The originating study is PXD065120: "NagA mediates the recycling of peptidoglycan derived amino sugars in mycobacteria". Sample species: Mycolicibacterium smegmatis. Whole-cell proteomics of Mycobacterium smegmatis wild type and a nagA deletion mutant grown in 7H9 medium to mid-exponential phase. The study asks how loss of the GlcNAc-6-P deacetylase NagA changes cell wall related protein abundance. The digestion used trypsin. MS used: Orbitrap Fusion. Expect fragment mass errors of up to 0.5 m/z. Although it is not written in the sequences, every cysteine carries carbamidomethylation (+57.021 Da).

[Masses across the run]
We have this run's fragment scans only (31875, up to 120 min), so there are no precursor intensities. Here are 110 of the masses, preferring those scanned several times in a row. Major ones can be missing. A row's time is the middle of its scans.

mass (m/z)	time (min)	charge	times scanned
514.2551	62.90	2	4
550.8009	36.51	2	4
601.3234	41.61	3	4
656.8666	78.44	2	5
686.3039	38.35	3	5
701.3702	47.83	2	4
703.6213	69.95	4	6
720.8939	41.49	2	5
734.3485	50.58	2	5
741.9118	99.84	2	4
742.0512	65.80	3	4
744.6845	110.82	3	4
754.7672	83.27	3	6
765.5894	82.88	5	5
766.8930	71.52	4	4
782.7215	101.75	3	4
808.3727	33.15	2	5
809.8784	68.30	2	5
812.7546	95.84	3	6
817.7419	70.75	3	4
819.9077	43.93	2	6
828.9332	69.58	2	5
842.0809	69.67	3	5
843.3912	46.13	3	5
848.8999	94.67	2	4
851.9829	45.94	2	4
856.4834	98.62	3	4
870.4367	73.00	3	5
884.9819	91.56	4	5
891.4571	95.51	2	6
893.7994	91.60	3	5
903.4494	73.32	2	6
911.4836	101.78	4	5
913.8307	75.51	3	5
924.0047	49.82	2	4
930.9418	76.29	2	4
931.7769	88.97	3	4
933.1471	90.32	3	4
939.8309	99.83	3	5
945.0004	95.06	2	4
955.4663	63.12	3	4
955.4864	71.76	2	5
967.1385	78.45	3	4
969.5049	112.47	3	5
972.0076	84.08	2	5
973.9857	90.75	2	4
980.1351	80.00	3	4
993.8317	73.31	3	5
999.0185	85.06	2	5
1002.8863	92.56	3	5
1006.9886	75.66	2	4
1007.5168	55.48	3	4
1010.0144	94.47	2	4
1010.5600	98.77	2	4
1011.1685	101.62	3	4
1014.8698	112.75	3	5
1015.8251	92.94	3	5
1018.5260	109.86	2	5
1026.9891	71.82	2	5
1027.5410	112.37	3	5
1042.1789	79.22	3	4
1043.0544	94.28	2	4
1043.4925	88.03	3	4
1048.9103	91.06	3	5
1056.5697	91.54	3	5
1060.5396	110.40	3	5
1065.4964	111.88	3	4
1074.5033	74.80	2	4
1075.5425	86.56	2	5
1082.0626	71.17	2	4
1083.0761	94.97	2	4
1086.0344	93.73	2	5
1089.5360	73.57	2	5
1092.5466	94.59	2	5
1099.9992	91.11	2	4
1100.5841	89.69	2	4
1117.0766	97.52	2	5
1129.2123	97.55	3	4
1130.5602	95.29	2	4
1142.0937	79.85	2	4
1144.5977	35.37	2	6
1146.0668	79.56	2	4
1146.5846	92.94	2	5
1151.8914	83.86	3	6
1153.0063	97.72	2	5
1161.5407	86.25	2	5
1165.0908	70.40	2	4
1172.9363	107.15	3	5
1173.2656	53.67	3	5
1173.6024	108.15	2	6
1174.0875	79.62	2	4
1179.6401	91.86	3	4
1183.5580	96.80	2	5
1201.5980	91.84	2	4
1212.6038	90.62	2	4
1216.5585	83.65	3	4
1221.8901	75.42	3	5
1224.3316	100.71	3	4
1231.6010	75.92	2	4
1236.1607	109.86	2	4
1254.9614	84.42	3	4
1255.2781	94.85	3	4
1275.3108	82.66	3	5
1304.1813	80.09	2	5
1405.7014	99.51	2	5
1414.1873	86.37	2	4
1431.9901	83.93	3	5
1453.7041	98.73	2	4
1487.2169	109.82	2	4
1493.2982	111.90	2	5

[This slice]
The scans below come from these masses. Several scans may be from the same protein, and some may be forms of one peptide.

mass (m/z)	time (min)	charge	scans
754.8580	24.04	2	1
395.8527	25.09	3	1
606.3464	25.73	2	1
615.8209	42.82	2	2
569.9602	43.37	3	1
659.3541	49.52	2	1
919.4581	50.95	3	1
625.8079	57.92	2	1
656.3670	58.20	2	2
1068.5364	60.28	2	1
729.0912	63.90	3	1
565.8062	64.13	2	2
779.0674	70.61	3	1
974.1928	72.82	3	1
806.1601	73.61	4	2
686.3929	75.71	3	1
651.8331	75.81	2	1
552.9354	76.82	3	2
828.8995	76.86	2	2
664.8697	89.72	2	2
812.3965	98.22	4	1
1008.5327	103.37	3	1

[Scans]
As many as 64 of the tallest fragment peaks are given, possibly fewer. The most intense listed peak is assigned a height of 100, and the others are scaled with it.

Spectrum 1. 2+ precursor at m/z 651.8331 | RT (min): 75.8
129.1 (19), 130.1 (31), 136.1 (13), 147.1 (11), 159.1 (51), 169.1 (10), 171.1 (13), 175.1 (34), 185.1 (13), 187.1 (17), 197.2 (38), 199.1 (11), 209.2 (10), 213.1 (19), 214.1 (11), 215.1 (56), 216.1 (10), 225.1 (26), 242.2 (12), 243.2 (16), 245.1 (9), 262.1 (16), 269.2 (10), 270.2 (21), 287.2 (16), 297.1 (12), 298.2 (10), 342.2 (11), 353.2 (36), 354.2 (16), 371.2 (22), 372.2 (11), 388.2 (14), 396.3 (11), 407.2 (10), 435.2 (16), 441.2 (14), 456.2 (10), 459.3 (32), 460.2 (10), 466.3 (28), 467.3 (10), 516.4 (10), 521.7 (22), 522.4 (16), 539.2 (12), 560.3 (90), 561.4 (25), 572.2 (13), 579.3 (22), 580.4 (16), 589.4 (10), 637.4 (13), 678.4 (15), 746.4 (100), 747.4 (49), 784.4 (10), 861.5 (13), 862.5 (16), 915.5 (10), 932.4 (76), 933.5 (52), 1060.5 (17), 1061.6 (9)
Proposed peptides:
  ELQWWTANVR	0.99
What each peak is: 746.4 = y6 | 560.3 = y5 | 932.4 = y7 | 215.1 = a2 | 933.5 = y7 13C | 159.1 = W immonium | 747.4 = y6 13C | 353.2 = b3-H2O | 175.1 = y1 | 459.3 = y4 | 225.1 = b2-H2O | 561.4 = y5 13C | 371.2 = b3 or y3-NH3 | 1060.5 = y8 | 243.2 = b2 | 441.2 = y4-H2O | 388.2 = y3 | 539.2 = b4-H2O | 460.2 = y4 13C | 915.5 = b7 | 1061.6 = y8 13C

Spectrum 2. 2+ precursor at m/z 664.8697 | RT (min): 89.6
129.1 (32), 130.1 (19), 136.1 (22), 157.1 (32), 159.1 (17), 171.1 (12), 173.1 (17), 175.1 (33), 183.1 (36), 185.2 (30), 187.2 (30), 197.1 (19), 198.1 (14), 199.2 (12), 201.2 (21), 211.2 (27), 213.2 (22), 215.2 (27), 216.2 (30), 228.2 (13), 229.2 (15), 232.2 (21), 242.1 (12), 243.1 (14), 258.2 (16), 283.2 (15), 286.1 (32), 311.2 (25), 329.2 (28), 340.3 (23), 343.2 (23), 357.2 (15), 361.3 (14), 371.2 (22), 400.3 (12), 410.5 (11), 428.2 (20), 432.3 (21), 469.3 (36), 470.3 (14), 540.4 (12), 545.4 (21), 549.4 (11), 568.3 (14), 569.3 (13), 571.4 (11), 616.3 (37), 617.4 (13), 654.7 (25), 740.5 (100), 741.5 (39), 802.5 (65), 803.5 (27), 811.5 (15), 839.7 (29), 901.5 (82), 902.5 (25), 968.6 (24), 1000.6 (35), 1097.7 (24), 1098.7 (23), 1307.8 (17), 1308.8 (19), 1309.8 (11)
Proposed peptides:
  GASLVVWAIAEGR	0.99
What each peak is: 901.5 = y8 | 802.5 = y7 | 616.3 = y6 | 1000.6 = y9 | 175.1 = y1 | 157.1 = y1-H2O | 129.1 = b2 | 216.2 = b3 | 329.2 = b4 | 803.5 = y7 13C | 215.2 = y2-NH3 | 311.2 = b4-H2O | 902.5 = y8 13C | 1097.7 = b11 | 968.6 = b10 | 343.2 = y3-H2O | 545.4 = y5 | 232.2 = y2 | 432.3 = y4 | 428.2 = b5 | 159.1 = W immonium | 361.3 = y3 | 617.4 = y6 13C | 400.3 = a5

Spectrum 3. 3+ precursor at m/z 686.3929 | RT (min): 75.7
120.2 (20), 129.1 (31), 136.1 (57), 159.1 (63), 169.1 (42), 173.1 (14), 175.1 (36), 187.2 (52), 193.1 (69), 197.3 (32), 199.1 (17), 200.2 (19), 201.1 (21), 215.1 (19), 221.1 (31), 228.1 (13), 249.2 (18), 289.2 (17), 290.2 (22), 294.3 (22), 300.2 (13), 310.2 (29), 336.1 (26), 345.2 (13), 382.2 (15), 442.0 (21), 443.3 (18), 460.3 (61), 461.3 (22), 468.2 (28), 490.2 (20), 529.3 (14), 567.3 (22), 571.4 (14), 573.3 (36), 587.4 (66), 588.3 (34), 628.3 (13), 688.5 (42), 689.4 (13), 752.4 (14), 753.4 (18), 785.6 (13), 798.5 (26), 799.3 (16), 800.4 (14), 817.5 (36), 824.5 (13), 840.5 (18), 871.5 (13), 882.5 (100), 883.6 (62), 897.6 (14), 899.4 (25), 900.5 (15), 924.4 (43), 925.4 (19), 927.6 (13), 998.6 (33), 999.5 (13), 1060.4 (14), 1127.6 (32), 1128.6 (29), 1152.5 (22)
Proposed peptides:
  VTDKPVTVSFTPVLIPTSR	0.99
What each peak is: 882.5 = y8 | 883.6 = y8 13C | 460.3 = y4 | 573.3 = y5 | 175.1 = y1 | 461.3 = y4 13C | 201.1 = b2 | 442.0 = y8²⁺ | 120.2 = F immonium | 840.5 = b8 | 443.3 = y4-NH3 | 173.1 = a2 | 785.6 = y7 | 345.2 = y3-H2O | 871.5 = y16²⁺ | 927.6 = b9

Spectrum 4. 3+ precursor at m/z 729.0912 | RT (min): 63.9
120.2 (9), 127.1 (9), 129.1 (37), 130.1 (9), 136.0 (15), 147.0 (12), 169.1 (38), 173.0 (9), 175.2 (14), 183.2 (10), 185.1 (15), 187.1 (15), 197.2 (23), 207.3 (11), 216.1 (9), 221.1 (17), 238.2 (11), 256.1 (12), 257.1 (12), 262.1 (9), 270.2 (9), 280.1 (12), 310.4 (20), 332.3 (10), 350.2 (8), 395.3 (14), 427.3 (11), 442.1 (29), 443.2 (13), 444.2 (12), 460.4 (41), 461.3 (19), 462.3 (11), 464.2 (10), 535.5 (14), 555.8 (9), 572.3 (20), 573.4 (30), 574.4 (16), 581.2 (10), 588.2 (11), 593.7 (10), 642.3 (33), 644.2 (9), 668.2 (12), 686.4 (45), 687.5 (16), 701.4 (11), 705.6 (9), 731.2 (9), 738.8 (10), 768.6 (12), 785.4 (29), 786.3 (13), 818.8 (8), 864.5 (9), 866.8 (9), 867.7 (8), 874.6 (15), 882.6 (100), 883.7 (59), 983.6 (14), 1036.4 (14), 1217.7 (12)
Against scan 3, this peptide measures about 128.09 Da heavier. The peaks in common include scan 3's y1, y4, y5 and y8.
Proposed peptides:
  KVTDKPVTVSFTPVLIPTSR	0.99
What each peak is: 882.6 = y8 | 883.7 = y8 13C | 686.4 = y6 | 460.4 = y4 | 642.3 = b18³⁺ | 573.4 = y5 | 572.3 = b5 | 687.5 = y6 13C | 983.6 = y9 | 175.2 = y1 | 1217.7 = y11 | 768.6 = b7 | 427.3 = b4-NH3 | 864.5 = y8-H2O | 262.1 = y2 | 120.2 = F immonium

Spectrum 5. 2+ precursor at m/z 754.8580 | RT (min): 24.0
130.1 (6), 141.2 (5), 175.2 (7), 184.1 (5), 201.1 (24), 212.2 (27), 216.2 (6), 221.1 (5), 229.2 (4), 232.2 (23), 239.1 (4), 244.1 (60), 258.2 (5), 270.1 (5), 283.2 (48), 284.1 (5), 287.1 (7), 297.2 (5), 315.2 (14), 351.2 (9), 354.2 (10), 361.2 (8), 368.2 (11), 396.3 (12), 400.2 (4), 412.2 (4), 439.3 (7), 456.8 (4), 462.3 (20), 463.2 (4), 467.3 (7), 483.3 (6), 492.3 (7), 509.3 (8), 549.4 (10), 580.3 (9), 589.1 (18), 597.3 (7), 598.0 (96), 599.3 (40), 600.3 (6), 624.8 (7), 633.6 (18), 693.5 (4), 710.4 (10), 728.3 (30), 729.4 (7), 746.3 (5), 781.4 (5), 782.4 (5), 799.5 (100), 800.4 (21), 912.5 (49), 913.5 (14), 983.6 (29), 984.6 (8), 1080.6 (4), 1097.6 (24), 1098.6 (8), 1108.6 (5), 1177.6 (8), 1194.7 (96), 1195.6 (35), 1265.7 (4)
Proposed peptides:
  GGEAPNAIAEHTEGR	0.99
What each peak is: 799.5 = y7 | 1194.7 = y11 | 598.0 = y11²⁺ | 244.1 = b3 | 912.5 = y8 | 599.3 = y5 | 1195.6 = y11 13C | 728.3 = y6 | 983.6 = y9 | 1097.6 = y10 | 232.2 = y2 | 800.4 = y7 13C | 462.3 = y4 | 633.6 = y12²⁺ | 589.1 = y11-H2O²⁺ | 913.5 = y8 13C | 315.2 = b4 | 549.4 = y10²⁺ | 710.4 = b8 | 580.3 = b7-NH3 | 1177.6 = y11-NH3 | 984.6 = y9 13C | 1098.6 = y10 13C | 361.2 = y3 | 509.3 = b6-NH3 | 597.3 = b7 | 492.3 = y9²⁺ | 287.1 = a4 | 729.4 = y6 13C | 175.2 = y1 | 600.3 = y5 13C | 216.2 = a3 | 782.4 = y7-NH3 | 297.2 = b4-H2O | 400.2 = y7²⁺ | 1080.6 = y10-NH3 | 412.2 = b5 | 1265.7 = y12 | 456.8 = y8²⁺ | 693.5 = b8-NH3 | 463.2 = y4 13C

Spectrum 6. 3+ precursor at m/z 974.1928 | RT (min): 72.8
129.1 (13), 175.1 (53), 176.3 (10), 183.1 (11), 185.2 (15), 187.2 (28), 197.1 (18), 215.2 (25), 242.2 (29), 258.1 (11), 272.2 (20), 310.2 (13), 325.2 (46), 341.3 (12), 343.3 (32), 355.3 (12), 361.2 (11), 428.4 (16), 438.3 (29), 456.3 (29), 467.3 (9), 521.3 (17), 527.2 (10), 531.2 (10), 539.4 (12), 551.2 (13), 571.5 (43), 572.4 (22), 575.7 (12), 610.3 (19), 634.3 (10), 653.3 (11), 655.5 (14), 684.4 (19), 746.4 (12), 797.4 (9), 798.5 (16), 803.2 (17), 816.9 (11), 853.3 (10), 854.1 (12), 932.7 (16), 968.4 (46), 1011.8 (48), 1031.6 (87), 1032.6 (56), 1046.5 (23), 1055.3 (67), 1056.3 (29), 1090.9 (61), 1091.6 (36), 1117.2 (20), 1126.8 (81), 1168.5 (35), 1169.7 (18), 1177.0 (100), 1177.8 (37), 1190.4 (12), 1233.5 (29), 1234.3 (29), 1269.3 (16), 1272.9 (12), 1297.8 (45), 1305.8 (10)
Proposed peptides:
  LTIGALTAASSAGTTLGEHHPHLLPLADR	0.99
What each peak is: 1177.0 = y23²⁺ | 1031.6 = y9 | 1055.3 = y20²⁺ | 1090.9 = y21²⁺ | 1032.6 = y9 13C | 175.1 = y1 | 1011.8 = y19²⁺ | 571.5 = y5 | 1168.5 = y10 | 456.3 = b5 | 1233.5 = y24²⁺ | 438.3 = b5-H2O | 187.2 = a2 | 215.2 = b2 | 1117.2 = y22-H2O²⁺ | 272.2 = y2-H2O | 684.4 = y6 | 197.1 = b2-H2O | 1169.7 = y10 13C | 803.2 = y14²⁺ | 932.7 = y17²⁺ | 428.4 = a5 | 310.2 = b3-H2O | 361.2 = y3 | 1305.8 = y11 | 797.4 = y7

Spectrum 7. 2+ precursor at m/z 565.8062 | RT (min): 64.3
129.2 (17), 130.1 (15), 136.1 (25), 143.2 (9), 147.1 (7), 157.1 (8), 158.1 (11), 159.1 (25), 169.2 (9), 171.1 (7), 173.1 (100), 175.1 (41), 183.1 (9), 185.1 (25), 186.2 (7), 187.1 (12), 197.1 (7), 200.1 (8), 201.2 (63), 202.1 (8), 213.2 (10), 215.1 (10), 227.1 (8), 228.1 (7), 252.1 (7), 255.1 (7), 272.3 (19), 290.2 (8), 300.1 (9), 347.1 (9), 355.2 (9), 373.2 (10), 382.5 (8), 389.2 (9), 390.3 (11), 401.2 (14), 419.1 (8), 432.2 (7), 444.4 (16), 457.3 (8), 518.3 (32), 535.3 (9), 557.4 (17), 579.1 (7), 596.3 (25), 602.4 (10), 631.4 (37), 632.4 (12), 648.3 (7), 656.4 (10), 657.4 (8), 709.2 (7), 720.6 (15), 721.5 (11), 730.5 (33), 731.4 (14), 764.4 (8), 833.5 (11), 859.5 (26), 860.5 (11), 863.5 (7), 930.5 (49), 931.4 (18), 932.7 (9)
Proposed peptides:
  SLAEVLEVDR	0.99
What each peak is: 173.1 = a2 | 201.2 = b2 | 930.5 = y8 | 175.1 = y1 | 631.4 = y5 | 730.5 = y6 | 518.3 = y4 | 859.5 = y7 | 272.3 = b3 | 931.4 = y8 13C | 401.2 = b4 | 731.4 = y6 13C | 632.4 = y5 13C | 860.5 = y7 13C | 158.1 = y1-NH3 | 373.2 = a4 | 389.2 = y3 | 183.1 = b2-H2O | 157.1 = y1-H2O | 290.2 = y2

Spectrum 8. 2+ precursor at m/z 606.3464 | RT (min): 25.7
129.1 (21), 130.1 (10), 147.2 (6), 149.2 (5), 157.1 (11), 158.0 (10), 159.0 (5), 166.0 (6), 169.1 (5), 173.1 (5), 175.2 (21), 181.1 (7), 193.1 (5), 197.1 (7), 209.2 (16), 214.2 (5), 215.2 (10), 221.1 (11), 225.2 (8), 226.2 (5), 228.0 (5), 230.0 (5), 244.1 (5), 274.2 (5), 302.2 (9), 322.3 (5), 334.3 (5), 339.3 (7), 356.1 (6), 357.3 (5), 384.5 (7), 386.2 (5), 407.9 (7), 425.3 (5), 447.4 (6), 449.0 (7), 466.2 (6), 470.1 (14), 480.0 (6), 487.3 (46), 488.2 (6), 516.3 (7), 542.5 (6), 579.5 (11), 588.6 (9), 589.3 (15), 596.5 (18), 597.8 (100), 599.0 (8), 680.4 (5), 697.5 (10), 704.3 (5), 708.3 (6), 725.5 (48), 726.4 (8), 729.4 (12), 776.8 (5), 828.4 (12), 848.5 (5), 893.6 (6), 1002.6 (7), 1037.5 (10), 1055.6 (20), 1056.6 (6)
Proposed peptides:
  RGAVVLEPASGR	0.99
What each peak is: 597.8 = prec-H2O²⁺ | 725.5 = b7 | 487.3 = y5 | 129.1 = a1 | 175.2 = y1 | 1055.6 = y11 | 596.5 = b6 | 828.4 = y8 | 729.4 = y7 | 157.1 = y1-H2O | 215.2 = y2-NH3 | 1037.5 = b11 | 697.5 = a7 | 302.2 = y3-NH3 | 726.4 = b7 13C | 197.1 = b2-NH3 | 488.2 = y5 13C | 466.2 = b5-NH3 | 893.6 = b9 | 1056.6 = y11 13C

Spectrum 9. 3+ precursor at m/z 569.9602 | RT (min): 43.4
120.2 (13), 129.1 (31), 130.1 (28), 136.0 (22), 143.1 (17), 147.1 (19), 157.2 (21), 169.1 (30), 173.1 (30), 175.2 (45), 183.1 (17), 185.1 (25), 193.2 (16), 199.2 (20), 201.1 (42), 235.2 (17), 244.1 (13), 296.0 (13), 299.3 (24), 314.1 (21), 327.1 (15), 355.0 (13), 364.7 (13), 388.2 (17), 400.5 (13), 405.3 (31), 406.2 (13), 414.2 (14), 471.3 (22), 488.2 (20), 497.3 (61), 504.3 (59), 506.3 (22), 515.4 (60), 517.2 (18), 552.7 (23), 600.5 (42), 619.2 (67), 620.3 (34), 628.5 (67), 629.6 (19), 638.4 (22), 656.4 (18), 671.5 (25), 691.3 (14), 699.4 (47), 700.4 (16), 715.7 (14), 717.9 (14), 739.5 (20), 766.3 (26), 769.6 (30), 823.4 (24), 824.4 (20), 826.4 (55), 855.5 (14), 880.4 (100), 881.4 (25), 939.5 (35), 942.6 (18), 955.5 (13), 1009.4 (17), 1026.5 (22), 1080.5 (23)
Proposed peptides:
  RVASTLAEGGFDVTER	0.99
What each peak is: 880.4 = y8 | 619.2 = y5 | 628.5 = b6 | 497.3 = b5-H2O | 515.4 = b5 | 504.3 = y4 | 699.4 = b7 | 175.2 = y1 | 620.3 = y5 13C | 405.3 = y3 | 129.1 = a1 | 766.3 = y6 | 671.5 = a7 | 881.4 = y8 13C | 823.4 = y7 | 299.3 = a3 | 1080.5 = y10 | 157.2 = y1-H2O | 629.6 = b6 13C | 942.6 = b10 | 1009.4 = y9 | 700.4 = b7 13C | 327.1 = b3 | 691.3 = y13²⁺ | 120.2 = F immonium

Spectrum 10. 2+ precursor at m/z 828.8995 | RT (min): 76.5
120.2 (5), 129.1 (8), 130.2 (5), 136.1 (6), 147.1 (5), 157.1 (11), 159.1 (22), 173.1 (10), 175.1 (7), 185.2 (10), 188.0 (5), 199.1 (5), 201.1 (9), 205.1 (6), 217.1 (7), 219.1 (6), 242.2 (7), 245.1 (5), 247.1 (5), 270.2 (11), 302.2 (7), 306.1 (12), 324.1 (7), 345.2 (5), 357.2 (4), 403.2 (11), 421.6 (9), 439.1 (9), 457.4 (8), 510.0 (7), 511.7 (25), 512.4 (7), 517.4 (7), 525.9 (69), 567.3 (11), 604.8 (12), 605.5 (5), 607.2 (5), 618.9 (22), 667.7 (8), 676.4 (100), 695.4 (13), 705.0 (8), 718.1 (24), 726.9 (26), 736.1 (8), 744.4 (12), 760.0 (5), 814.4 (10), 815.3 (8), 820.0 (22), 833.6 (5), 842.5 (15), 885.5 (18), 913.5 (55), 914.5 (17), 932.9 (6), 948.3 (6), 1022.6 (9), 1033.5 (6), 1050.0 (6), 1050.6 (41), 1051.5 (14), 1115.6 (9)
Proposed peptides:
  RLPAEQFAHWDTW	0.99
What each peak is: 676.4 = b11²⁺ | 525.9 = b9²⁺ | 913.5 = b8 | 1050.6 = b9 | 726.9 = b12²⁺ | 618.9 = b10²⁺ | 159.1 = W immonium | 820.0 = prec-H2O²⁺ | 885.5 = a8 | 914.5 = b8 13C | 842.5 = b7 | 1051.5 = b9 13C | 695.4 = b6 | 306.1 = y2 | 744.4 = y5 | 270.2 = b2 | 403.2 = y3-H2O | 567.3 = b5 | 1022.6 = a9 | 129.1 = a1 | 457.4 = b8²⁺ | 815.3 = y6 | 242.2 = a2 | 205.1 = y1 | 1033.5 = b9-NH3 | 120.2 = F immonium | 607.2 = y4 | 188.0 = y1-NH3

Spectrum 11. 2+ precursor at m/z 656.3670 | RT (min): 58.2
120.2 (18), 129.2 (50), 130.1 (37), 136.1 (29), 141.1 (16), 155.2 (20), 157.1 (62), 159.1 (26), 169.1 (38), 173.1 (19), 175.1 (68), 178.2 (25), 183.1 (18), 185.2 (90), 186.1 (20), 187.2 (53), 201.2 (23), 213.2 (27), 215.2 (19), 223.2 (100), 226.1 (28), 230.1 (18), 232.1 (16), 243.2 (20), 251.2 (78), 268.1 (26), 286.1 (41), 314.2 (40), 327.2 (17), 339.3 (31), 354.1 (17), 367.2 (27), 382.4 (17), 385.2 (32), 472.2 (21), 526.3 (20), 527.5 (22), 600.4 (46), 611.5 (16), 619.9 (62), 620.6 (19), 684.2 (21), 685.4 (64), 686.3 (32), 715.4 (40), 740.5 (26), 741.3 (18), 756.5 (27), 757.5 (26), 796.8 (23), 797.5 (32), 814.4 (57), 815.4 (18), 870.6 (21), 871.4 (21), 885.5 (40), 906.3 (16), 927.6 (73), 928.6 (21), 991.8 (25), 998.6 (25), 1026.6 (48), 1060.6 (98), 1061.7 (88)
Proposed peptides:
  EGVVLVDQSPIR	0.99
What each peak is: 927.6 = y8 | 175.1 = y1 | 157.1 = y1-H2O | 814.4 = y7 | 187.2 = b2 | 1026.6 = y9 | 600.4 = y5 | 286.1 = b3 | 715.4 = y6 | 169.1 = b2-H2O | 385.2 = b4 or y3 | 367.2 = b4-H2O | 268.1 = b3-H2O | 159.1 = a2 | 472.2 = y4 | 928.6 = y8 13C | 815.4 = y7 13C

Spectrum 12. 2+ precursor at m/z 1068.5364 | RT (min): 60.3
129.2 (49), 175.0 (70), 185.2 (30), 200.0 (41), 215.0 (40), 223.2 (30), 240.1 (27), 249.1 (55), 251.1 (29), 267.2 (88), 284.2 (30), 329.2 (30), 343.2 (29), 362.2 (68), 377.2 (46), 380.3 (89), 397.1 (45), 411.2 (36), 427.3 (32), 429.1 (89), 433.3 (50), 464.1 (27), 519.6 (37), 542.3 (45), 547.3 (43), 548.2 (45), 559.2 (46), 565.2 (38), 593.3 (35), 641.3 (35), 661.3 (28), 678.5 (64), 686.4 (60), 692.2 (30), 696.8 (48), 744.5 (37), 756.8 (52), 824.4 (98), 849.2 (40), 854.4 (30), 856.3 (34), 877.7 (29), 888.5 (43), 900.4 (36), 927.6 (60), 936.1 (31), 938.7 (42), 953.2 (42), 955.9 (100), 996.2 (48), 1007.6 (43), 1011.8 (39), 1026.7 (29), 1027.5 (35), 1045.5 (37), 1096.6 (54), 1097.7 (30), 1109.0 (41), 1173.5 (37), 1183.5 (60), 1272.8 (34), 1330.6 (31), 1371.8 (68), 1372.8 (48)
Proposed peptides:
  EHLANIQFSPVAHVTDAMR	0.99
What each peak is: 380.3 = b3 | 267.2 = b2 | 175.0 = y1 | 362.2 = b3-H2O | 678.5 = b6 | 1183.5 = y11 | 249.1 = b2-H2O | 1096.6 = y10 | 377.2 = y3 | 548.2 = b5-NH3 | 547.3 = b5-H2O | 565.2 = b5 | 900.4 = y8 | 593.3 = y5 | 1330.6 = y12 | 1097.7 = y10 13C | 661.3 = b6-NH3

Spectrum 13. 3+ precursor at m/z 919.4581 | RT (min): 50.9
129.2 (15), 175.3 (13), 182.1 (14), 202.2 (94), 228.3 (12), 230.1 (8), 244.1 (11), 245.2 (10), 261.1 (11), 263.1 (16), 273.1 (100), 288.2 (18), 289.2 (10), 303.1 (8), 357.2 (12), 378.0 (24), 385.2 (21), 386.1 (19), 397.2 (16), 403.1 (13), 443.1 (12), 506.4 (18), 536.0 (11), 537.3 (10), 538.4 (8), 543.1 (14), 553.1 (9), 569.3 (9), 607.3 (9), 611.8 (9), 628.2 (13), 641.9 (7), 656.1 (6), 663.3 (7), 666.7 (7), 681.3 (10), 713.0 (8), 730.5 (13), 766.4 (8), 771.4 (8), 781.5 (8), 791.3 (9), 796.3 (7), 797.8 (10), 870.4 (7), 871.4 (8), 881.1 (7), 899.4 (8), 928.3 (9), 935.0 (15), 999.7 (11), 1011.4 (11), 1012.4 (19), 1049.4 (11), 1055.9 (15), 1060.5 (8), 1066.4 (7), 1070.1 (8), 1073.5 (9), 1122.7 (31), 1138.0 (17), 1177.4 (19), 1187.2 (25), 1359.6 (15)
Proposed peptides:
  SNAIPYLEQEAAERGDIRDQQQPK	0.99
What each peak is: 273.1 = b3 | 202.2 = b2 | 1012.4 = y8 | 1138.0 = y19²⁺ | 935.0 = y16²⁺ | 1055.9 = y18²⁺ or b19-H2O²⁺ | 628.2 = y5 | 244.1 = y2 | 999.7 = y17²⁺ | 791.3 = y20³⁺ | 871.4 = b8-NH3 or y15²⁺ | 771.4 = y13²⁺ | 899.4 = y7 | 666.7 = y17³⁺ | 870.4 = b8-H2O

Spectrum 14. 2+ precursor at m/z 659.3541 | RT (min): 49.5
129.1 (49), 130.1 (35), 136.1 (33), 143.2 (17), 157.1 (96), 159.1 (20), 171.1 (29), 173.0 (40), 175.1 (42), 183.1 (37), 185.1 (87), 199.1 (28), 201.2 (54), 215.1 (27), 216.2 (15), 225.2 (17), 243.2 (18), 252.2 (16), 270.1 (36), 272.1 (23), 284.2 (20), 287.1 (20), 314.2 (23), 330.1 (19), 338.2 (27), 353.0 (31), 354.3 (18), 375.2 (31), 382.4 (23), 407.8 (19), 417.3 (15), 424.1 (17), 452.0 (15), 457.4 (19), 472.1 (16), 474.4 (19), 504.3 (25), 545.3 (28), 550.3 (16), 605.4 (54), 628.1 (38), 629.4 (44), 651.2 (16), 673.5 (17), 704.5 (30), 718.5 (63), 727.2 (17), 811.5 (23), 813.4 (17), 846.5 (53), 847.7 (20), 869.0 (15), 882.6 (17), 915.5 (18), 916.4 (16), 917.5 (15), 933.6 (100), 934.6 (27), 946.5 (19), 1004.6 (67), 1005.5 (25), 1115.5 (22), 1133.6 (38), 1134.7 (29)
Proposed peptides:
  LAEASQLTESLR	0.99
What each peak is: 933.6 = y8 | 157.1 = a2 | 185.1 = b2 | 1004.6 = y9 | 718.5 = y6 | 605.4 = y5 | 846.5 = y7 | 175.1 = y1 | 1133.6 = y10 | 270.1 = y2-H2O | 375.2 = y3 | 1134.7 = y10 13C | 934.6 = y8 13C | 1005.5 = y9 13C | 504.3 = y4 | 314.2 = b3 | 915.5 = y8-H2O or a9

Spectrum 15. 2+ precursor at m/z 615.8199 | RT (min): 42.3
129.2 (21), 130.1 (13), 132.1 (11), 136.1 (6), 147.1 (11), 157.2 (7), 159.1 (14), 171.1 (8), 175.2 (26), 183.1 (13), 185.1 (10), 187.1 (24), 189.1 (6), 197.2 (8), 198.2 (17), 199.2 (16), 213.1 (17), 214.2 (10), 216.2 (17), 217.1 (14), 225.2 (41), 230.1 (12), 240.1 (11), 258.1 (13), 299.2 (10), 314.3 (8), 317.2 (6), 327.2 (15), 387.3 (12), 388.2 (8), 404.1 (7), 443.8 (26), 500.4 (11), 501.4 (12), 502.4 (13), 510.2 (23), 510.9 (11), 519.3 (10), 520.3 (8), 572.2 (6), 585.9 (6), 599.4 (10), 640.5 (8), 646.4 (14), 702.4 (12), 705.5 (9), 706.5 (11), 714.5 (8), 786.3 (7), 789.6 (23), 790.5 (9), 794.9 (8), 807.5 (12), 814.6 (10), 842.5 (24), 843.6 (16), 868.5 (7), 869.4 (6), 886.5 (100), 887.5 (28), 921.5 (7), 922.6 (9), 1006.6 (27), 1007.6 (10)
Proposed peptides:
  GASEPSSIDLVR	0.99
What each peak is: 886.5 = y8 | 887.5 = y8 13C | 443.8 = y8²⁺ | 175.2 = y1 | 789.6 = y7 | 129.2 = b2 | 198.2 = b3-H2O | 216.2 = b3 | 327.2 = b4-H2O | 502.4 = y4 | 702.4 = y6 | 387.3 = y3 | 790.5 = y7 13C | 157.2 = y1-H2O | 868.5 = y8-H2O | 317.2 = a4

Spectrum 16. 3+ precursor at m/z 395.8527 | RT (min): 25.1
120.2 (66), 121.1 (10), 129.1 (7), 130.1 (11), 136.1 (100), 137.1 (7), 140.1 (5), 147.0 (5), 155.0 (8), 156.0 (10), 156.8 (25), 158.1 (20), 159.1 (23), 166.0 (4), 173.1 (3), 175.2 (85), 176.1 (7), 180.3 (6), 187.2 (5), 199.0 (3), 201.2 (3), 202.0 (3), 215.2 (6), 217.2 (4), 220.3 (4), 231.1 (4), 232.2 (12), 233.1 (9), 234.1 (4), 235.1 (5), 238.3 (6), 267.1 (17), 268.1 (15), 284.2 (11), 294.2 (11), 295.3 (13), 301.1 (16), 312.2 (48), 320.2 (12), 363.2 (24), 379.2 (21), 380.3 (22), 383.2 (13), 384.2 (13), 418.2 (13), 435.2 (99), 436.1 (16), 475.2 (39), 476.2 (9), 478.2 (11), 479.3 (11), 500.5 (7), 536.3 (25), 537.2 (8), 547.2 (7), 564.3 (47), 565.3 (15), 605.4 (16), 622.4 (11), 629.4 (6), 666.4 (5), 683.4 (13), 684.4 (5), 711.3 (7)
Proposed peptides:
  RYDEFYHR	0.99
What each peak is: 136.1 = Y immonium | 435.2 = b3 | 175.2 = y1 | 120.2 = F immonium | 312.2 = y2 | 564.3 = b4 | 475.2 = y3 | 156.8 = y2²⁺ | 158.1 = y1-NH3 | 436.1 = b3 13C | 605.4 = y4-NH3 | 565.3 = b4 13C | 418.2 = b3-NH3 | 320.2 = b2 | 622.4 = y4 | 294.2 = y2-H2O | 476.2 = y3 13C | 711.3 = b5 | 129.1 = a1 | 547.2 = b4-NH3

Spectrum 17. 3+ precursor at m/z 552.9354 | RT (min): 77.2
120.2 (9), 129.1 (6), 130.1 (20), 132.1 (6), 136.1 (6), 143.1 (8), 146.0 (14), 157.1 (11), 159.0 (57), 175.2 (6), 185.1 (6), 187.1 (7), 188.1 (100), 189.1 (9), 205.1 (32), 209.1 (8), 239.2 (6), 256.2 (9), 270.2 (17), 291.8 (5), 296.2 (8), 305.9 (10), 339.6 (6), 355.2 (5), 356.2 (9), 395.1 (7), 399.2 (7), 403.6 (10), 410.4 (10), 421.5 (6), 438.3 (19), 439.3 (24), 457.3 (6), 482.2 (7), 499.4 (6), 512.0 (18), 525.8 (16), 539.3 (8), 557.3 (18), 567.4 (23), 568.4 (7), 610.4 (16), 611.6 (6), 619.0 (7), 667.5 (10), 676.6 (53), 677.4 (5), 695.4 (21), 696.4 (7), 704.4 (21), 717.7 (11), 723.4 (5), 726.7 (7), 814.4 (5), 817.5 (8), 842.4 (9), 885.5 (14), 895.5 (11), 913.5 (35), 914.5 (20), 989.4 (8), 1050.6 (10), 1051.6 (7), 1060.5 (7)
The same neutral mass as scan 10, at another charge. Shared peaks include scan 10's b7, b8, b8²⁺, b9, b9²⁺, b10²⁺, b11²⁺ and y1.
Proposed peptides:
  RLPAEQFAHWDTW	0.99
What each peak is: 188.1 = y1-NH3 | 159.0 = W immonium | 676.6 = b11²⁺ | 913.5 = b8 | 205.1 = y1 | 567.4 = b5 | 695.4 = b6 | 914.5 = b8 13C | 438.3 = b4 | 270.2 = b2 | 525.8 = b9²⁺ | 895.5 = b8-H2O | 1050.6 = b9 | 667.5 = b11-H2O²⁺ | 842.4 = b7 | 120.2 = F immonium | 187.1 = y1-H2O | 482.2 = y7²⁺ | 568.4 = b5 13C | 619.0 = b10²⁺ | 1051.6 = b9 13C | 399.2 = y6-H2O²⁺ | 696.4 = b6 13C | 457.3 = b8²⁺ | 129.1 = a1

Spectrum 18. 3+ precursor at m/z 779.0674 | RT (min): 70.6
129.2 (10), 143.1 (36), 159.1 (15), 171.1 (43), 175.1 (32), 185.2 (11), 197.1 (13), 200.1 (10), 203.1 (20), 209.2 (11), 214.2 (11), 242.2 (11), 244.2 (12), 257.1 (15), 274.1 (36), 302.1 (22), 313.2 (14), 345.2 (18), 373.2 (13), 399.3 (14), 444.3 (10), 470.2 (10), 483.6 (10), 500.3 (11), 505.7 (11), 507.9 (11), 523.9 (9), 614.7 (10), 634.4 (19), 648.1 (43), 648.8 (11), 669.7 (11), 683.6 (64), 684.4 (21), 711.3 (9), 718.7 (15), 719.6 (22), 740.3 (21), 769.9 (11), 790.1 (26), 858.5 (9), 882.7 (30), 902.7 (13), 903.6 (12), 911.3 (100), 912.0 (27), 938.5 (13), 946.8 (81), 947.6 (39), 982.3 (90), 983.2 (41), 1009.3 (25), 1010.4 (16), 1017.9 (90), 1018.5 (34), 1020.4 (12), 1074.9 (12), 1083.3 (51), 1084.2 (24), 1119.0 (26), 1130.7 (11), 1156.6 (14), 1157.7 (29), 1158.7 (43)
Proposed peptides:
  VAMAAAGWVIHVDRFPNPNNR	0.99
What each peak is: 911.3 = y15²⁺ | 1017.9 = y18²⁺ | 982.3 = y17²⁺ | 946.8 = y16²⁺ | 683.6 = y11²⁺ | 1083.3 = y19²⁺ | 171.1 = b2 | 143.1 = a2 | 274.1 = a3 | 175.1 = y1 | 882.7 = y14²⁺ | 1119.0 = y20²⁺ | 302.1 = b3 | 345.2 = a4 | 159.1 = W immonium | 373.2 = b4 | 500.3 = y4 | 507.9 = y8²⁺ | 614.7 = y10²⁺ | 444.3 = b5 | 711.3 = y6 | 858.5 = y7

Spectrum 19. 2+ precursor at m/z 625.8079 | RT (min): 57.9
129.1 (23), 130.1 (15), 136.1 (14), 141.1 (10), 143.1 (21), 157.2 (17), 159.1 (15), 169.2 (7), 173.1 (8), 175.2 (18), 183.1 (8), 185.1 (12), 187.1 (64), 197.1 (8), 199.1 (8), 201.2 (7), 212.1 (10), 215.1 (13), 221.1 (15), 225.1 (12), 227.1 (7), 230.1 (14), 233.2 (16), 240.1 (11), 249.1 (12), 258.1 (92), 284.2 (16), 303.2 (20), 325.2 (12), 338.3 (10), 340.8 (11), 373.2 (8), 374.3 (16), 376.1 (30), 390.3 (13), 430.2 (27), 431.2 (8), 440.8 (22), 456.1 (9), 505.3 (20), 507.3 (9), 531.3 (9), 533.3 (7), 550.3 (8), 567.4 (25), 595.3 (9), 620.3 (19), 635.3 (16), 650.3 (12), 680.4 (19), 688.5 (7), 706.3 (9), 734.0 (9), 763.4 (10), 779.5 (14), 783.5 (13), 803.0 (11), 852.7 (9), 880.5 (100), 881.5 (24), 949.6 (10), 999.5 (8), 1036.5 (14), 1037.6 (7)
Proposed peptides:
  ADALPYDMAGVK	0.99
What each peak is: 880.5 = y8 | 258.1 = b3 | 187.1 = b2 | 881.5 = y8 13C | 129.1 = y1-H2O | 440.8 = y8²⁺ | 303.2 = y3 | 505.3 = y5 | 620.3 = y6 | 374.3 = y4 | 159.1 = a2 | 136.1 = Y immonium | 230.1 = a3 | 783.5 = y7 | 240.1 = b3-H2O | 169.2 = b2-H2O

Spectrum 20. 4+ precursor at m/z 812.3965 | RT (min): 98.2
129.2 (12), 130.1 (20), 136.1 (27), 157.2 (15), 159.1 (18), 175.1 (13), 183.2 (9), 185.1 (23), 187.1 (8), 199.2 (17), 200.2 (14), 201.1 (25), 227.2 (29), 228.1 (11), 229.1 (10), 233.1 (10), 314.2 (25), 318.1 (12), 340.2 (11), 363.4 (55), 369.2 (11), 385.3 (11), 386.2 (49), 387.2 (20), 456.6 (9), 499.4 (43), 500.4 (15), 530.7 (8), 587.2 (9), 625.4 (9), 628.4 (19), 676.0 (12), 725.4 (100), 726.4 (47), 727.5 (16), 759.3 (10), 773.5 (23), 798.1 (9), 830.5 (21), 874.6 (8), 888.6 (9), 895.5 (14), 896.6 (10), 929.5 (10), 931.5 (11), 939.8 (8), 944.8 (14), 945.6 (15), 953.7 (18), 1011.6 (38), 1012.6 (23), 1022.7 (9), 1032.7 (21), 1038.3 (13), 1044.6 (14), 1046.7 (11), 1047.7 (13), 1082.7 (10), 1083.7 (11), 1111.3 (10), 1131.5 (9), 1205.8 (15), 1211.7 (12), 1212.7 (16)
Proposed peptides:
  LAEAADWEKFYGSAHAGTWPYGLPELPGGR	0.90
What each peak is: 725.4 = y7 | 363.4 = y7²⁺ | 386.2 = y4 | 726.4 = y7 13C | 499.4 = y5 | 136.1 = Y immonium | 314.2 = b3 | 185.1 = b2 | 628.4 = y6 | 953.7 = b18²⁺ or y19-NH3²⁺ | 159.1 = W immonium | 157.2 = a2 or y1-H2O | 500.4 = y5 13C | 895.5 = y9 | 175.1 = y1 | 1046.7 = b19²⁺ | 369.2 = y4-NH3 | 385.3 = b4 | 874.6 = b16²⁺

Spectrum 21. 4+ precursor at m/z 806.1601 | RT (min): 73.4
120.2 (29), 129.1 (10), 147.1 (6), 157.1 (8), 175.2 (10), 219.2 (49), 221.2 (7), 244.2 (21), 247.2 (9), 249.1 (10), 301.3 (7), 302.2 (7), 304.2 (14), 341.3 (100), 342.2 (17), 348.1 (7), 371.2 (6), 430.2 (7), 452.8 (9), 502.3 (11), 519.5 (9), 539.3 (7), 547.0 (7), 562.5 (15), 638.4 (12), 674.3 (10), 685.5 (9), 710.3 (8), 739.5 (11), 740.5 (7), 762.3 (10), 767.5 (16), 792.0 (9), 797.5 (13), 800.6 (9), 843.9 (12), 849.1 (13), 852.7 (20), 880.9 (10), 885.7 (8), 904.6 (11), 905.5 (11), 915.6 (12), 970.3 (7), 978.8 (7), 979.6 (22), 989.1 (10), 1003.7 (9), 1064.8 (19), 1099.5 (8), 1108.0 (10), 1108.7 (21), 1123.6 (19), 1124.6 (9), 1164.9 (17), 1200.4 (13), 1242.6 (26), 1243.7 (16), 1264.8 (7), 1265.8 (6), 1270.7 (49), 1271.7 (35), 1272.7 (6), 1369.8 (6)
Proposed peptides:
  FVGAATFEALSGNPVHTGVFTDVHEVQHVR	0.99
What each peak is: 219.2 = a2 | 120.2 = F immonium | 1123.6 = a12 | 1064.8 = y19²⁺ | 1164.9 = y21²⁺ | 767.5 = y6 | 304.2 = b3 | 1200.4 = y22²⁺ | 638.4 = y5 | 739.5 = y20³⁺ | 502.3 = y8²⁺ | 904.6 = y7 | 880.9 = y15²⁺ | 175.2 = y1 | 762.3 = y13²⁺ | 1108.0 = y20²⁺ | 1003.7 = y8 | 247.2 = b2 | 452.8 = y7²⁺ | 157.1 = y1-H2O | 710.3 = y19³⁺ | 539.3 = y4 | 970.3 = y17-H2O²⁺ | 1264.8 = y23²⁺

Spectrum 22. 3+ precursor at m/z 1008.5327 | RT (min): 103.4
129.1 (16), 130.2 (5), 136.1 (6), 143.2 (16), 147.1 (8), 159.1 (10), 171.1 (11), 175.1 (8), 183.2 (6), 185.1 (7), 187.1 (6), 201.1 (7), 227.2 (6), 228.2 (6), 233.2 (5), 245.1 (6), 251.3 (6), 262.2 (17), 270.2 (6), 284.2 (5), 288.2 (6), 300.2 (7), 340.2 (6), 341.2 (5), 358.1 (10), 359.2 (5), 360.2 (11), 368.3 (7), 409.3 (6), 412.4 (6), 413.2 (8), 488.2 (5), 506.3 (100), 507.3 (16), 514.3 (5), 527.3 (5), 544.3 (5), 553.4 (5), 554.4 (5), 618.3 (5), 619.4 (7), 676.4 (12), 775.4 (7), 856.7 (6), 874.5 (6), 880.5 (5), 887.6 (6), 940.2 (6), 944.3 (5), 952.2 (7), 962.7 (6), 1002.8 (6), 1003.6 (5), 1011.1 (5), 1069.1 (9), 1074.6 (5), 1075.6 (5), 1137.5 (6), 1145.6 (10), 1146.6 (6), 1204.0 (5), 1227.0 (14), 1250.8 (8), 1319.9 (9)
Proposed peptides:
  GLGSAWTTLHLLGEGEKQAAEVVGIPFDK	0.99
What each peak is: 506.3 = y4 | 262.2 = y2 | 129.1 = y1-H2O | 143.2 = a2 | 507.3 = y4 13C | 1227.0 = y23²⁺ | 676.4 = y6 | 171.1 = b2 | 159.1 = W immonium | 358.1 = a5 | 1145.6 = y11 | 1319.9 = y24²⁺ | 1069.1 = y20²⁺ | 1250.8 = b25-H2O²⁺ or b12 | 147.1 = y1 | 368.3 = b5-H2O | 775.4 = y7 | 619.4 = y5 | 409.3 = y3 | 1137.5 = b11 | 245.1 = y2-NH3 | 940.2 = b18²⁺ | 1146.6 = y11 13C | 874.5 = y8 | 488.2 = y4-H2O | 544.3 = a6 | 944.3 = y18²⁺ | 1011.1 = b20²⁺ | 1075.6 = b21²⁺ | 1074.6 = y10

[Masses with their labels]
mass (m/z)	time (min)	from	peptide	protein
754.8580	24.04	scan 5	GGEAPNAIAEHTEGR	Peptidase M20 domain-containing protein 2 (A0QT17)
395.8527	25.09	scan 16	RYDEFYHR	Uncharacterized protein (I7FNN4)
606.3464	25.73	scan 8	RGAVVLEPASGR	coaBC
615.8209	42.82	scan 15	GASEPSSIDLVR	coaBC
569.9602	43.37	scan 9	RVASTLAEGGFDVTER	Peptidase M20 domain-containing protein 2 (A0QT17)
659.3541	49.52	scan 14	LAEASQLTESLR	Uncharacterized protein (I7FNN4)
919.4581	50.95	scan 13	SNAIPYLEQEAAERGDIRDQQQPK	Nitroreductase (I7G631)
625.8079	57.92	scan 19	ADALPYDMAGVK	coaBC
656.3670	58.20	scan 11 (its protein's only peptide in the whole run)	EGVVLVDQSPIR	UvrABC system protein A (A0QNY8) (rests on one peptide)
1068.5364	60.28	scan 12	EHLANIQFSPVAHVTDAMR	Uncharacterized protein (I7FNN4)
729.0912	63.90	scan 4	KVTDKPVTVSFTPVLIPTSR	argC
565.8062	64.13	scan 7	SLAEVLEVDR	Uncharacterized protein (I7FNN4)
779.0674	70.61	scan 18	VAMAAAGWVIHVDRFPNPNNR	Uncharacterized protein (I7FNN4)
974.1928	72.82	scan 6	LTIGALTAASSAGTTLGEHHPHLLPLADR	argC
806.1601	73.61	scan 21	FVGAATFEALSGNPVHTGVFTDVHEVQHVR	coaBC
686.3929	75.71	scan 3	VTDKPVTVSFTPVLIPTSR	argC
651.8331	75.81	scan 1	ELQWWTANVR	Uncharacterized protein (I7FNN4)
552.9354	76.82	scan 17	RLPAEQFAHWDTW	Nitroreductase (I7G631)
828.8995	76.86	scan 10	RLPAEQFAHWDTW	Nitroreductase (I7G631)
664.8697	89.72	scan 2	GASLVVWAIAEGR	Glutamate synthase, NADH/nadph, small subunit (A0QXA2)
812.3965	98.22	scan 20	LAEAADWEKFYGSAHAGTWPYGLPELPGGR	argC
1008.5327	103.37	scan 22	GLGSAWTTLHLLGEGEKQAAEVVGIPFDK	Nitroreductase (I7G631)

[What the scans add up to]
- Scans 1, 7, 12, 14, 16 and 18: 6 peptides of Uncharacterized protein (MSMEI_3860, I7FNN4). These scans cover residues 72-111, 162-191 and 318-327 of its 327 residues.
- Scans 3, 4, 6 and 20: 4 peptides of N-acetyl-gamma-glutamyl-phosphate reductase (argC, I7GAG8). These scans cover residues 32-60, 106-135 and 220-239 of its 343 residues.
- Scans 5 and 9: 2 peptides of Peptidase M20 domain-containing protein 2 (MSMEG_1679, A0QT17). These scans cover residues 42-57 and 221-235 of its 385 residues.
- Scans 8, 15, 19 and 21: 4 peptides of Coenzyme A biosynthesis bifunctional protein CoaBC (coaBC, A0QWT2). These scans cover residues 45-74, 141-152, 180-191 and 295-306 of its 414 residues.
- Scans 10, 13, 17 and 22: 3 peptides of Nitroreductase (MSMEI_1596, I7G631). These scans cover residues 71-94, 151-179 and 201-213 of its 213 residues.